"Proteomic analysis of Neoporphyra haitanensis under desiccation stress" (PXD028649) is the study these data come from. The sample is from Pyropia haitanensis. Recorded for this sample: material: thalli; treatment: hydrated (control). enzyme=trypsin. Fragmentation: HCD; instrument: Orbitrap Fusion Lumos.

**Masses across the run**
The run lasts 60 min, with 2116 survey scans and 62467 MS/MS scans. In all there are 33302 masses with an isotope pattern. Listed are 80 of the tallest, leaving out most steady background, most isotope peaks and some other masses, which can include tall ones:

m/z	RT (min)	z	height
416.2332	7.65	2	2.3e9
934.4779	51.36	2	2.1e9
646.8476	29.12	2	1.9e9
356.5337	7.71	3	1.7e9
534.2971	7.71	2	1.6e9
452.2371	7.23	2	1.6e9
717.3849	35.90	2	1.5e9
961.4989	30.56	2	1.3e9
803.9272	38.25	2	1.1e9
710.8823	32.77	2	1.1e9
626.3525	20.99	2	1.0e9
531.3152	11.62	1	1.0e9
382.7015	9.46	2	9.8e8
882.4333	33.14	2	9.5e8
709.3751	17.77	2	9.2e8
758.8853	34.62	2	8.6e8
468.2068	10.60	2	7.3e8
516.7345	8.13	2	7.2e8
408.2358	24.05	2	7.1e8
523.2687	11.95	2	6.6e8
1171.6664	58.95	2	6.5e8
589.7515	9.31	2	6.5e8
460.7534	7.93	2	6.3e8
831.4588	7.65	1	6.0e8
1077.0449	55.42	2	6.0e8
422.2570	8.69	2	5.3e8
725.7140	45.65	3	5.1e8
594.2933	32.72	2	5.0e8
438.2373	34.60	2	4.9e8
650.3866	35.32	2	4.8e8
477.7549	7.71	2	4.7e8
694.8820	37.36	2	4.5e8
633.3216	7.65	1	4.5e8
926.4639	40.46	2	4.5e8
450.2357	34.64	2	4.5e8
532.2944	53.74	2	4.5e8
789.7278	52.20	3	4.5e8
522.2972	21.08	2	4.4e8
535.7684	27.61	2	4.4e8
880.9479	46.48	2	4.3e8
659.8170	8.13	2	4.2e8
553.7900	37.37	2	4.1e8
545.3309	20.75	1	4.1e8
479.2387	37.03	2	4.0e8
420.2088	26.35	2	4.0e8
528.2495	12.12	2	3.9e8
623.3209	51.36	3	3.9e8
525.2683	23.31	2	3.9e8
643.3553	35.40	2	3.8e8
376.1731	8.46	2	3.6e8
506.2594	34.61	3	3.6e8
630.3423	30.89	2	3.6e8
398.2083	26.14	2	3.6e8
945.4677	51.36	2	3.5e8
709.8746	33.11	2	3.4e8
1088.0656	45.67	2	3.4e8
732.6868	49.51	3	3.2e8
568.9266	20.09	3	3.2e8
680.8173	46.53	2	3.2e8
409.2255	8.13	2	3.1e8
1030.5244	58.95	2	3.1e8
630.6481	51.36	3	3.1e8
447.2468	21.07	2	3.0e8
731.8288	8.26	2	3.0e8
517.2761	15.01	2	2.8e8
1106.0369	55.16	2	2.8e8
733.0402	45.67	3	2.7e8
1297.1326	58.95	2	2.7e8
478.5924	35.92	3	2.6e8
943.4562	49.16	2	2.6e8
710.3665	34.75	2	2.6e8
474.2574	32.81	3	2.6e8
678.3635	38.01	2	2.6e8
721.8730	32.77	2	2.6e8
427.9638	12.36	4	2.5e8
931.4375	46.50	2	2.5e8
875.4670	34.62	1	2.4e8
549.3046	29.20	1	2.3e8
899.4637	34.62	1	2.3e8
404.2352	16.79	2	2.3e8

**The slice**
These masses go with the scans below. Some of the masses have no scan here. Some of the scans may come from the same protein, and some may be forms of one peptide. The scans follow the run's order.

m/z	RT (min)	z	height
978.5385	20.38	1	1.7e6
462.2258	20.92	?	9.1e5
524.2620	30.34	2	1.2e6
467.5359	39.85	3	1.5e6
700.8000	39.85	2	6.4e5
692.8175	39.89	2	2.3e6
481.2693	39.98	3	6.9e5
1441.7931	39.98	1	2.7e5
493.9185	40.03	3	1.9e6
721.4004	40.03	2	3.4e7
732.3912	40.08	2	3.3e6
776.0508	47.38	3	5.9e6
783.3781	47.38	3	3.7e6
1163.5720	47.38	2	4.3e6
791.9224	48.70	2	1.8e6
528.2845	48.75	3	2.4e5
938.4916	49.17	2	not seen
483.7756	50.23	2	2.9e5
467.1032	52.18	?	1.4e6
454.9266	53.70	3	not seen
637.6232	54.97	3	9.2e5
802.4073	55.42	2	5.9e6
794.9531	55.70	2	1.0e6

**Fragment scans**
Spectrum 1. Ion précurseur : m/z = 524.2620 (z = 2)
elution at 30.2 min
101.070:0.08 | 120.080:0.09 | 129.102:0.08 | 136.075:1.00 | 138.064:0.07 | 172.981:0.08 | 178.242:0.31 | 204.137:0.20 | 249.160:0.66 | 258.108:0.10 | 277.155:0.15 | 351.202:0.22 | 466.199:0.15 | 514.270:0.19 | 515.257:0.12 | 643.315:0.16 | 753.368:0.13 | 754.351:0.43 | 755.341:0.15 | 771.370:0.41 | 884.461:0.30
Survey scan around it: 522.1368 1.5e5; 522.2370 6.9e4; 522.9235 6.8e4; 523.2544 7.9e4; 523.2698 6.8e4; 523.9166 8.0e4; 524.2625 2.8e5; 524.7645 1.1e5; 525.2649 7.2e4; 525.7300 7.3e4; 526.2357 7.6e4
Plausible peptides: {"YLQEYFGK": 0.99}
Source protein: Ycf39 (ycf39, M9PRZ6, Pyropia haitanensis)
Peak annotations: 204.14 y2; 351.20 y3; 514.27 y4; 643.32 y5; 771.37 y6; 884.46 y7; 277.16 b2; 129.10 y1-H2O; 753.37 y6-H2O; 754.35 y6-NH3; 249.16 a2; 515.26 precursor-H2O 2+; 258.11 int. QE; 120.08 imm(F); 136.08 imm(Y)

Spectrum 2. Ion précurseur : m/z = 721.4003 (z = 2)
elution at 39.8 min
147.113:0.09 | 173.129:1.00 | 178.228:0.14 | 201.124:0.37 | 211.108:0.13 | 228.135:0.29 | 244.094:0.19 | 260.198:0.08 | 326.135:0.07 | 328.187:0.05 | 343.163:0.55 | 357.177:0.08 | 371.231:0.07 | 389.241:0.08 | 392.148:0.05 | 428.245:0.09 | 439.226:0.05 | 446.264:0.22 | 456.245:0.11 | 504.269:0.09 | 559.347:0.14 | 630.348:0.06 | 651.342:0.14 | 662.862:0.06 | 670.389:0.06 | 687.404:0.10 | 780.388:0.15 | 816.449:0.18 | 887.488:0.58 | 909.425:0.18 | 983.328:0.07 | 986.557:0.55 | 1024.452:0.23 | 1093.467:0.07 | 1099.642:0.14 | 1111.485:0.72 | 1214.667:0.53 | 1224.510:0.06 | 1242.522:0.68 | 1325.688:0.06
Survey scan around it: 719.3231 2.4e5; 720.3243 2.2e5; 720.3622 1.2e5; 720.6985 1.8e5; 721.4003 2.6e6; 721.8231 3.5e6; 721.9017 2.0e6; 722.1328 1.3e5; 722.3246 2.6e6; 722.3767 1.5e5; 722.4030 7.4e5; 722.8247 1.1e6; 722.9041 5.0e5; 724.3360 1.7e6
Plausible peptides: {"VQDIVAEQLGIEK": 0.98}
Source protein: Acyl carrier protein (acpP, M9PQY1, Pyropia haitanensis)
Peak annotations: 147.11 y1; 389.24 y3; 446.26 y4; 559.35 y5; 687.40 y6; 816.45 y7; 887.49 y8; 986.56 y9; 1099.64 y10; 1214.67 y11; 228.14 b2; 343.16 b3; 456.25 b4; 371.23 y3-H2O; 1325.69 y12-NH3; 662.86 y12-H2O 2+; 211.11 b2-NH3; 326.14 b3-NH3; 439.23 b4-NH3; 244.09 int. QD; 328.19 int. DIV; 357.18 int. QDI

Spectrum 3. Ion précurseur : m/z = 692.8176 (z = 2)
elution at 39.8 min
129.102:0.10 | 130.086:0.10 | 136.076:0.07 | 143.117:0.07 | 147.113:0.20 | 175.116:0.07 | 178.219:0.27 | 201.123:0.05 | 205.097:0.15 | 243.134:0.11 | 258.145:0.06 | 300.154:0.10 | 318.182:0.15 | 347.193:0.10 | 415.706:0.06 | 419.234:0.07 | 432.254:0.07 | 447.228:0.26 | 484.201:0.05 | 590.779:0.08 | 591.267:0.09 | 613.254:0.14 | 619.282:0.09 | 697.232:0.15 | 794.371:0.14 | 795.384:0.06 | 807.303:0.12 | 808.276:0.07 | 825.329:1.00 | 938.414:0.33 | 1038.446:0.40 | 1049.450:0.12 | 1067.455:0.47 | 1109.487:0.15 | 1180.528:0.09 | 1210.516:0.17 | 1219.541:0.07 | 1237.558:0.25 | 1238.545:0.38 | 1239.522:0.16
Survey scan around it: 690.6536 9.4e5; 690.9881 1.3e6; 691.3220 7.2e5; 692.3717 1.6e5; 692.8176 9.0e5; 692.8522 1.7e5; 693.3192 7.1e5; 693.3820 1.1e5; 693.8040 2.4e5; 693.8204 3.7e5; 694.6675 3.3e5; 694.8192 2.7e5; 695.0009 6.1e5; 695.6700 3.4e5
Plausible peptides: {"FGIEIPDEDAEK with a sodium ion in place of a proton (+21.982 Da) (unlocalised)": 0.90}
Source protein: Acyl carrier protein (acpP, M9PQY1, Pyropia haitanensis)
Peak annotations: 147.11 y1; 347.19 y3; 484.20 y4; 613.25 y5; 825.33 y7; 938.41 y8; 1067.46 y9; 1180.53 y10; 590.78 y10 2+; 1237.56 y11; 619.28 y11 2+; 205.10 b2; 318.18 b3; 447.23 b4; 1038.45 b9; 1109.49 b10; 129.10 y1-H2O; 130.09 y1-NH3; 258.15 y2-H2O; 807.30 y7-H2O; 1049.45 y9-H2O; 1219.54 y11-H2O; 243.13 int. IE; 300.15 int. GIE

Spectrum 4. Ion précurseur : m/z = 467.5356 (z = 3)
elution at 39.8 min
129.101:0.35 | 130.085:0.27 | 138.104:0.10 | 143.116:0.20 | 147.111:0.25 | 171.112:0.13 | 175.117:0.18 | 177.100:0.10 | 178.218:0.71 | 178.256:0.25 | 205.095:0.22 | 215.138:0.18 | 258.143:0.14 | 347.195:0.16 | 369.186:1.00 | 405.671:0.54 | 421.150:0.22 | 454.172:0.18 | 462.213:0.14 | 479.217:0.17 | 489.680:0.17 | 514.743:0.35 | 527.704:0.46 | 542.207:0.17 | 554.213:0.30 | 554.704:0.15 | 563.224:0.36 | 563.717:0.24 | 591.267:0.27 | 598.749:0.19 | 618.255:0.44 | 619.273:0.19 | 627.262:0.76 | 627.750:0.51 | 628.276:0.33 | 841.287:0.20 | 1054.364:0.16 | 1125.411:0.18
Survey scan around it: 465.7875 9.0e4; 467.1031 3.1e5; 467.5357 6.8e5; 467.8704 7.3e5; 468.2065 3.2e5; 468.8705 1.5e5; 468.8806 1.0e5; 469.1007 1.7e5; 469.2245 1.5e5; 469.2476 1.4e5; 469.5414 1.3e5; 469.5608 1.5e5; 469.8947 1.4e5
Relative to scan 3, the neutral mass is about 15.96 Da heavier. Shared peaks include scan 3's b2, y1 and y3. Moved by the same mass, divided by the ion's charge: scan 3's y7 to 841.29, y10 2+ to 598.75, y11 2+ to 627.26.
Plausible peptides: {"FGIEIPDEDAEK, carrying a calcium ion in place of two protons (+37.947 Da) at an undetermined site": 0.90}
Source protein: Acyl carrier protein (acpP, M9PQY1, Pyropia haitanensis)
Peak annotations: 147.11 y1; 347.20 y3; 462.21 y4; 591.27 y5; 841.29 y7; 421.15 y7 2+; 542.21 y9 2+; 598.75 y10 2+; 627.26 y11 2+; 205.10 b2; 129.10 y1-H2O; 130.09 y1-NH3; 258.14 y2-H2O; 618.26 y11-H2O 2+; 177.10 a2

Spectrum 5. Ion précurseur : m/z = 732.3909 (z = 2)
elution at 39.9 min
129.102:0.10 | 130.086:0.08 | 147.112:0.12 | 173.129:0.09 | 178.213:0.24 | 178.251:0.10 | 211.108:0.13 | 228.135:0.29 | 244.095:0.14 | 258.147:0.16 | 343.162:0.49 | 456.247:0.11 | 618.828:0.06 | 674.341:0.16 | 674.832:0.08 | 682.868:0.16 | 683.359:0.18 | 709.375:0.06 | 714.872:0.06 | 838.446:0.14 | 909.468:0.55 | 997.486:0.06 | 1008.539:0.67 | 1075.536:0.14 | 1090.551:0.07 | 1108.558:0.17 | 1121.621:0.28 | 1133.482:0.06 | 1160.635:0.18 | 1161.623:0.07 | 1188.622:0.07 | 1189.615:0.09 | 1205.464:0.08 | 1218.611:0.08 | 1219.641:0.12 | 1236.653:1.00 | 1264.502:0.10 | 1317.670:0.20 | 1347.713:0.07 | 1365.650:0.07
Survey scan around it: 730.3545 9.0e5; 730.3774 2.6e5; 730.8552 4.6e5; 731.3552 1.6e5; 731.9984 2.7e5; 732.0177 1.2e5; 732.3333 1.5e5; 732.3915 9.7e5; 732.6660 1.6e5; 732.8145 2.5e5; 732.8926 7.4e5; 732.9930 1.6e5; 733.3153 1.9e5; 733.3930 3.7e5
Plausible peptides: unassigned

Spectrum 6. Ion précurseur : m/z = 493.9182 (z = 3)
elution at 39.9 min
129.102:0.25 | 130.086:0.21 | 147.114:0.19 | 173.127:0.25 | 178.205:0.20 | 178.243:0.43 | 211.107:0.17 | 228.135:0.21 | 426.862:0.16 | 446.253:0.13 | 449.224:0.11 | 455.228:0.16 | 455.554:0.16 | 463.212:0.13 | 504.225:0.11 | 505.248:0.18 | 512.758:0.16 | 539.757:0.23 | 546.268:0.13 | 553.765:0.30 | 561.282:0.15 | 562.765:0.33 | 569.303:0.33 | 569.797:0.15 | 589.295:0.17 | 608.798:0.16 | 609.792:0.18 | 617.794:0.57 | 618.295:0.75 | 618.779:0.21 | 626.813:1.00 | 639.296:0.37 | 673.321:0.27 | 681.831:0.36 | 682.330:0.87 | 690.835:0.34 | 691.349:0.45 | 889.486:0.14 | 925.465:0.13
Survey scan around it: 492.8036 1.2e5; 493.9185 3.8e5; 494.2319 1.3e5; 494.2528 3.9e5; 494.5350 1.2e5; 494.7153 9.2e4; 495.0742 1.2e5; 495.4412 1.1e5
Against scan 2, the neutral mass is about 37.95 Da heavier. Shared peaks include that scan's b2, y1 and y4.
Plausible peptides: {"VQDIVAEQLGIEK and a calcium ion in place of two protons (+37.947 Da), position not fixed by the fragments": 0.90}
Source protein: Acyl carrier protein (acpP, M9PQY1, Pyropia haitanensis)
Peak annotations: 147.11 y1; 446.25 y4; 463.21 y8 2+; 512.76 y9 2+; 569.30 y10 2+; 626.81 y11 2+; 690.84 y12 2+; 228.14 b2; 129.10 y1-H2O; 130.09 y1-NH3; 617.79 y11-H2O 2+; 618.30 y11-NH3 2+; 681.83 y12-H2O 2+; 682.33 y12-NH3 2+; 211.11 b2-NH3

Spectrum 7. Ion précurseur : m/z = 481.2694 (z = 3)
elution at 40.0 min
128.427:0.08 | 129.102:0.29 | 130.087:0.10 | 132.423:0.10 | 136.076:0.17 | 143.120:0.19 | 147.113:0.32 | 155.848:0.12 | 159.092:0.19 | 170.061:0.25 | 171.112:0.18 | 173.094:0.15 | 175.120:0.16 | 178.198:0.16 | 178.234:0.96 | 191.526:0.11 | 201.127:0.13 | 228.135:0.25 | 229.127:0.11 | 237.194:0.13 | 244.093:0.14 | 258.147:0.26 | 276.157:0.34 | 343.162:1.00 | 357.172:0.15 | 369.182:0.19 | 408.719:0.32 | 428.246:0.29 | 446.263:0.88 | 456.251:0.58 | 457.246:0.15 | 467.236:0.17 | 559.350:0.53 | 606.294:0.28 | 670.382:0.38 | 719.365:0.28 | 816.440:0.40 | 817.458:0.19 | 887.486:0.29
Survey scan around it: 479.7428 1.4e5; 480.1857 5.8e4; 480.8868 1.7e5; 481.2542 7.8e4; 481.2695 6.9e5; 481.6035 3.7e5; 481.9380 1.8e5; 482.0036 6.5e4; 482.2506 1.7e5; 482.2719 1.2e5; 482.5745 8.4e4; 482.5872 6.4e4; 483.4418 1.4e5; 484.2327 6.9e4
Same neutral mass as scan 2, at another charge and at about the same time. Shared peaks include scan 2's b2, b3, b4, y1, y4, y5, y7 and y8.
Plausible peptides: {"VQDIVAEQLGIEK": 0.99}
Source protein: Acyl carrier protein (acpP, M9PQY1, Pyropia haitanensis)
Peak annotations: 147.11 y1; 276.16 y2; 446.26 y4; 559.35 y5; 816.44 y7; 887.49 y8; 228.14 b2; 343.16 b3; 456.25 b4; 129.10 y1-H2O; 130.09 y1-NH3; 258.15 y2-H2O; 428.25 y4-H2O; 670.38 y6-NH3; 143.12 int. VA-CO; 171.11 int. VA; 244.09 int. QD

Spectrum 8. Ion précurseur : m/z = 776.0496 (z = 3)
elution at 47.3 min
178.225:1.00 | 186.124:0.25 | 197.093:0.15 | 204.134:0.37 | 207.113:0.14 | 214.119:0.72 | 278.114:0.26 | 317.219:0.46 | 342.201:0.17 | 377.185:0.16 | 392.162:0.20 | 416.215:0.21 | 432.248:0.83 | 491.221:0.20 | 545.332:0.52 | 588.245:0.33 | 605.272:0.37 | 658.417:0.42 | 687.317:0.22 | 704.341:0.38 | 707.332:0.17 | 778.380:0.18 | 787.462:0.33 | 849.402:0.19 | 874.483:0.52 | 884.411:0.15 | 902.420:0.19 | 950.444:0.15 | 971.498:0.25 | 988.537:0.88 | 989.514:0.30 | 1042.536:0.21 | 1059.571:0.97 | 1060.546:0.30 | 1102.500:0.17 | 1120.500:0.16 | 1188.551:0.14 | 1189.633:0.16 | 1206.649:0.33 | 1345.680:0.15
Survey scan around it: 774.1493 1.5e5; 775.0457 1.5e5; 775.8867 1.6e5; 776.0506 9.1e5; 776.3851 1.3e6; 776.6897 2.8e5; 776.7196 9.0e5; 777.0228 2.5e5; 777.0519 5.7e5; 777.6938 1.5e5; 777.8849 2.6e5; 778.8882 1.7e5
Plausible peptides: {"VNYNNVNTNSFANSELIDLGK": 0.99}
Source protein: Photosystem I reaction center subunit IV (psaE, M9PQQ3, Pyropia haitanensis)
Peak annotations: 204.13 y2; 317.22 y3; 432.25 y4; 545.33 y5; 658.42 y6; 787.46 y7; 874.48 y8; 988.54 y9; 1059.57 y10; 1206.65 y11; 214.12 b2; 377.19 b3; 491.22 b4; 605.27 b5; 704.34 b6; 1120.50 b10; 971.50 y9-NH3; 1042.54 y10-NH3; 197.09 b2-NH3; 588.25 b5-NH3; 687.32 b6-NH3; 1102.50 b10-H2O; 186.12 a2; 278.11 int. NY

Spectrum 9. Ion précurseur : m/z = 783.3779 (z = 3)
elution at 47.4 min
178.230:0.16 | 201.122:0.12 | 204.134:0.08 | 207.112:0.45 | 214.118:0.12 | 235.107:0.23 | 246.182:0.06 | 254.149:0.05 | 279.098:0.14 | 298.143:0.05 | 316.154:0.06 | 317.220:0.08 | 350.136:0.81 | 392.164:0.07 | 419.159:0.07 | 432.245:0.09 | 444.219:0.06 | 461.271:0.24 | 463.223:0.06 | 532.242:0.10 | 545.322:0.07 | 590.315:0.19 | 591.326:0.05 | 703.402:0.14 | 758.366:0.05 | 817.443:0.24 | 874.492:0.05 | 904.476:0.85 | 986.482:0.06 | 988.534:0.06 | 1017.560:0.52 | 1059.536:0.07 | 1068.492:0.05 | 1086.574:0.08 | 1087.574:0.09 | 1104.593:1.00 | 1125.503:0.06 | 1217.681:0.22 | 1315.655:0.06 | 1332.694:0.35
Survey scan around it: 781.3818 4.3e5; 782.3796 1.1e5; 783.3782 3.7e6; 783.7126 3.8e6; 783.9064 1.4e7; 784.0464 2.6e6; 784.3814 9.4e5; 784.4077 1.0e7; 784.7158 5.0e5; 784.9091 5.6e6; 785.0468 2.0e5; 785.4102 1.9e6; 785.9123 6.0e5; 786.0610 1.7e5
Plausible peptides: no peptide assigned

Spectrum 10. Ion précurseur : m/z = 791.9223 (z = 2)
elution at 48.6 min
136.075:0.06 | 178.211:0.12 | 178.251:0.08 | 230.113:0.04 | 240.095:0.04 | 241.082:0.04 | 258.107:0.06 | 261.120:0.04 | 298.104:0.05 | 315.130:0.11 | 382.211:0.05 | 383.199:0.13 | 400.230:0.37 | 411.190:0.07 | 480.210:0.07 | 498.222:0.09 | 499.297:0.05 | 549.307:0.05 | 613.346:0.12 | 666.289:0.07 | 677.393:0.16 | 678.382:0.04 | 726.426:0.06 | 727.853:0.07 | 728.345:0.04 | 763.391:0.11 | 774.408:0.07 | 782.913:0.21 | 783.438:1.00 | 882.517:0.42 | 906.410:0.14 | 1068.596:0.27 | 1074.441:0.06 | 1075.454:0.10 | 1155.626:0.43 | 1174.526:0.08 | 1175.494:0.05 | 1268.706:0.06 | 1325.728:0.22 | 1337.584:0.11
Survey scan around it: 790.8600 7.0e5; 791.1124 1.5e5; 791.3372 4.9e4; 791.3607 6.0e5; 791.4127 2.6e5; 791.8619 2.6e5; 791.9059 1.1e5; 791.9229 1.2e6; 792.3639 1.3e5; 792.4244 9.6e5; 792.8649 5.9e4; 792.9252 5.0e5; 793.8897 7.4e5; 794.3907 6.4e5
Plausible peptides: {"QEGLSWVGLNVPAGR": 0.99}
Source protein: Ferredoxin--nitrite reductase, chloroplastic (NiR, A0AAT9H848, Pyropia yezoensis)
Peak annotations: 400.23 y4; 499.30 y5; 613.35 y6; 726.43 y7; 783.44 y8; 882.52 y9; 1068.60 y10; 1155.63 y11; 1268.71 y12; 1325.73 y13; 258.11 b2; 315.13 b3; 383.20 y4-NH3; 240.10 b2-H2O; 241.08 b2-NH3; 298.10 b3-NH3; 411.19 b4-NH3; 498.22 b5-NH3; 230.11 a2; 782.91 precursor-H2O 2+; 382.21 int. NVPA

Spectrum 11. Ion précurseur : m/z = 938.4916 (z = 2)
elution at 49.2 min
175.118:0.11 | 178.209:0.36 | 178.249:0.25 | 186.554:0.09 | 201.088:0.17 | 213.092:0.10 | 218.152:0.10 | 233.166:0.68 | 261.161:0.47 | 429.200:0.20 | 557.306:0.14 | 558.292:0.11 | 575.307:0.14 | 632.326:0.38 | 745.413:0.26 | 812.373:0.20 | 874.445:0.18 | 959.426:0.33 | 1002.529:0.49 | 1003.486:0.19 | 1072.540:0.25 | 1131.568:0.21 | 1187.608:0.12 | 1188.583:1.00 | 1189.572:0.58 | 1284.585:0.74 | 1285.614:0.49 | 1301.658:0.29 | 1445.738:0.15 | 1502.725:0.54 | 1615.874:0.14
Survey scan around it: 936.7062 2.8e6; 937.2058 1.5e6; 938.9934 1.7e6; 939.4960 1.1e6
Plausible peptides: {"IFLGGSIGEGAELGEEVAK": 0.99}
Source protein: Ferredoxin--nitrite reductase, chloroplastic (NiR, A0AAT9H848, Pyropia yezoensis)
Peak annotations: 218.15 y2; 575.31 y5; 632.33 y6; 874.45 y8; 1188.58 y12; 1445.74 y15; 1502.73 y16; 261.16 b2; 745.41 b8; 1002.53 b11; 1131.57 b12; 1301.66 b14; 557.31 b6-H2O; 233.17 a2; 201.09 int. AE; 429.20 int. ELGE

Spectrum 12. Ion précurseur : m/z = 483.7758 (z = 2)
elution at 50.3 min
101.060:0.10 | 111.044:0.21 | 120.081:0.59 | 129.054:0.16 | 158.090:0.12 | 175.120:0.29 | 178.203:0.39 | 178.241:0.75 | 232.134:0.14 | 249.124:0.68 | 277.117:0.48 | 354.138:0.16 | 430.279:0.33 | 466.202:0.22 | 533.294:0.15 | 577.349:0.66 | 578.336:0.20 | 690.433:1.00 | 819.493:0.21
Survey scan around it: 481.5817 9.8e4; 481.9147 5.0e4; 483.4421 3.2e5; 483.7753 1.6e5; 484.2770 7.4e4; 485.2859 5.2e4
Plausible peptides: {"FELFVVGR": 0.85}
Source protein: Uncharacterized protein (I4F81_009280, A0ACC3C9V9, Pyropia yezoensis)
Peak annotations: 175.12 y1; 430.28 y4; 577.35 y5; 690.43 y6; 277.12 b2; 249.12 a2; 120.08 imm(F)

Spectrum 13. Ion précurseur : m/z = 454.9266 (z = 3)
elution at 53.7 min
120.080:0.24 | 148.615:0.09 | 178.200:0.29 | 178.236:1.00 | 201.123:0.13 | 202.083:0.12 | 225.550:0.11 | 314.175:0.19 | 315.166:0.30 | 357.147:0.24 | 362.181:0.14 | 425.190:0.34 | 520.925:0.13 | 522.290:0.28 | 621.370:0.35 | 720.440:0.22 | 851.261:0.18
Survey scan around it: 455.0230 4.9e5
Plausible peptides: {"ISNLSQVVDFIK": 0.90}
Source protein: Acyl carrier protein (acpP, M9PQY1, Pyropia haitanensis)
Peak annotations: 522.29 y4; 621.37 y5; 720.44 y6; 201.12 b2; 315.17 b3; 120.08 imm(F)

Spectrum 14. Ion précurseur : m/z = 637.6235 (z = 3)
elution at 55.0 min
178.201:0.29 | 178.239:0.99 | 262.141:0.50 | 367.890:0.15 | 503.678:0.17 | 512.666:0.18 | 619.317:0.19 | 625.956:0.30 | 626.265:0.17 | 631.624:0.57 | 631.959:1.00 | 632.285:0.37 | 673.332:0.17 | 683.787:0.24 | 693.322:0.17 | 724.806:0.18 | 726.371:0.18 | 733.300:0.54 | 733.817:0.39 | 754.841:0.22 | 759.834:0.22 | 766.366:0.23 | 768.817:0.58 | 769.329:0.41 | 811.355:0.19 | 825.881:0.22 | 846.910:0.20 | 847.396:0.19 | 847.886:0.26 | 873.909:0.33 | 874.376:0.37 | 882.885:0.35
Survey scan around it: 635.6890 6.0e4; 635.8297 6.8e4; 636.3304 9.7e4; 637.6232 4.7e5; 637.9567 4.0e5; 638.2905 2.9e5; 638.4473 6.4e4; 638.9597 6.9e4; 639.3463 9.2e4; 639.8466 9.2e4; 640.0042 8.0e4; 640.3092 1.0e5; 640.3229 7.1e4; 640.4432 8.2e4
Plausible peptides: {"ESYWYQELGTVAAIDK plus a calcium ion in place of two protons (+37.947 Da), site not determined": 0.20, "ESYWYQEIGTVAAIDK + a calcium ion in place of two protons (+37.947 Da) (site open)": 0.10}
Source protein: Photosystem I reaction center subunit IV (psaE, M9PQQ3, Pyropia haitanensis), if the peptide is right
Peak annotations under the best match: 262.14 y2; 673.33 y12 2+; 766.37 y13 2+; 847.89 y14 2+; 882.89 y15-NH3 2+; 631.62 precursor-H2O 3+; 631.96 precursor-H2O 3+ isotope

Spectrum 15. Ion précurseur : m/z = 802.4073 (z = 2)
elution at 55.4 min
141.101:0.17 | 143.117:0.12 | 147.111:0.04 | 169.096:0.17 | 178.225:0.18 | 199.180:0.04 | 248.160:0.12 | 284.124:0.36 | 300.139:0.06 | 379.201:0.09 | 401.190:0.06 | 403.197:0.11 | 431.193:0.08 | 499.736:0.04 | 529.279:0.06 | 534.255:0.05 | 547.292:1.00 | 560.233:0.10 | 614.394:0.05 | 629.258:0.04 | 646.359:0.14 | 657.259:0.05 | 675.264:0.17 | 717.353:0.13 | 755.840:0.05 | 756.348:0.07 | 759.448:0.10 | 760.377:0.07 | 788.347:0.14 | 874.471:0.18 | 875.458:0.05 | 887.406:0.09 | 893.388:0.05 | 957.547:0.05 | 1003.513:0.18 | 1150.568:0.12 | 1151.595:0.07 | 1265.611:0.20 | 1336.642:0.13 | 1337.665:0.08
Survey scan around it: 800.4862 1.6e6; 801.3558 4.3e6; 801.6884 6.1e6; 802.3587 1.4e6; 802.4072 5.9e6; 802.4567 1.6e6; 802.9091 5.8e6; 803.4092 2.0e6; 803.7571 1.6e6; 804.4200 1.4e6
Plausible peptides: {"GIPADFEDLVPAMTK": 0.99}
Source protein: Ferredoxin--nitrite reductase, chloroplastic (NiR, A0AAT9H848, Pyropia yezoensis)
Peak annotations: 147.11 y1; 248.16 y2; 379.20 y3; 547.29 y5; 646.36 y6; 759.45 y7; 874.47 y8; 1003.51 y9; 1265.61 y11; 1336.64 y12; 717.35 y13 2+; 529.28 y5-H2O; 143.12 a2; 141.10 int. PA-CO; 169.10 int. PA; 284.12 int. PAD; 300.14 int. PAM; 431.19 int. PADF; 560.23 int. PADFE; 675.26 int. PADFED

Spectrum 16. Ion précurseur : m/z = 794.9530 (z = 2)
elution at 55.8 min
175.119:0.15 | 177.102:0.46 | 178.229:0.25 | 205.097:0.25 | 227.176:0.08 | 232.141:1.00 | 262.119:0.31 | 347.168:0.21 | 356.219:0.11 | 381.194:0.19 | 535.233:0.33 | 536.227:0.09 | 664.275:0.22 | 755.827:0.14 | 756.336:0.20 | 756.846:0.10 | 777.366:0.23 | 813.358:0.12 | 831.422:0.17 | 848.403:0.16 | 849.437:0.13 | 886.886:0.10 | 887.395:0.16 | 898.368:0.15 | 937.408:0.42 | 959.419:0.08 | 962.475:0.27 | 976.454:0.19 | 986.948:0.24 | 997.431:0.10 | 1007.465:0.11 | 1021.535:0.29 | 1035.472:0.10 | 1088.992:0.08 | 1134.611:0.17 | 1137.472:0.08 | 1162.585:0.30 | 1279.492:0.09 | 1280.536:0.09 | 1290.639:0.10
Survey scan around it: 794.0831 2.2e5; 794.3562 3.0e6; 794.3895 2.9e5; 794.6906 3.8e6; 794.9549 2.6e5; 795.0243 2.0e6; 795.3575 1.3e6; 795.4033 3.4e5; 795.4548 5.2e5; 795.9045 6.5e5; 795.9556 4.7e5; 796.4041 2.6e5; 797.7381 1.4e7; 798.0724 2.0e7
Plausible peptides: {"LLEVIGDYDAIIVR": 0.85}
Source protein: Uncharacterized protein (I4F81_012111, A0ACC3CH98, Pyropia yezoensis)
Peak annotations: 175.12 y1; 1021.54 y9; 1134.61 y10; 227.18 b2; 356.22 b3

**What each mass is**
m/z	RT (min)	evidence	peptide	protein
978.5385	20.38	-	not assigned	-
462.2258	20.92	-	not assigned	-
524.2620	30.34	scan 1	YLQEYFGK	ycf39
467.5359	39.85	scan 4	FGIEIPDEDAEK and a calcium ion in place of two protons (+37.947 Da), position not fixed by the fragments	acpP
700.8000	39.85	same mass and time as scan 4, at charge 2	FGIEIPDEDAEK with a calcium ion in place of two protons (+37.947 Da) (unlocalised)	acpP
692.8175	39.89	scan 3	FGIEIPDEDAEK, carrying a sodium ion in place of a proton (+21.982 Da) at an undetermined site	acpP
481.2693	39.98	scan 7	VQDIVAEQLGIEK	acpP
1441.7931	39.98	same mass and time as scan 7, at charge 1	VQDIVAEQLGIEK	acpP
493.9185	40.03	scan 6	VQDIVAEQLGIEK + a calcium ion in place of two protons (+37.947 Da) (site open)	acpP
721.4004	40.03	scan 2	VQDIVAEQLGIEK	acpP
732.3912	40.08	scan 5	not assigned	-
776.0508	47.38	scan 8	VNYNNVNTNSFANSELIDLGK	psaE
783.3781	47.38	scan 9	not assigned	-
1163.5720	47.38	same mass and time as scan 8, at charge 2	VNYNNVNTNSFANSELIDLGK	psaE
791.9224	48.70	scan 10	QEGLSWVGLNVPAGR	NiR
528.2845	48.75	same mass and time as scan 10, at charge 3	QEGLSWVGLNVPAGR	NiR
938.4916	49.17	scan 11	IFLGGSIGEGAELGEEVAK	NiR
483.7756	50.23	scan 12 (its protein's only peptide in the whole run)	FELFVVGR	Uncharacterized protein (A0ACC3C9V9) (rests on one peptide)
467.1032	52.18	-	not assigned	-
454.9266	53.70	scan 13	ISNLSQVVDFIK	acpP
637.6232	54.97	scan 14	ESYWYQELGTVAAIDK with a calcium ion in place of two protons (+37.947 Da); the site is not settled (only a guess)	psaE, if the peptide is right
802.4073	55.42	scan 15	GIPADFEDLVPAMTK	NiR
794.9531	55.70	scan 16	LLEVIGDYDAIIVR	Uncharacterized protein (A0ACC3CH98)

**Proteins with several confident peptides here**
- Scans 2, 3, 4, 6, 7 and 13: 3 peptides of Acyl carrier protein (acpP, M9PQY1, Pyropia haitanensis). These scans cover residues 10-22 and 53-76 of its 84 residues.
- Scans 10, 11 and 15: 3 peptides of Ferredoxin--nitrite reductase, chloroplastic (NiR, A0AAT9H848, Pyropia yezoensis). These scans cover residues 402-416 and 553-586 of its 598 residues.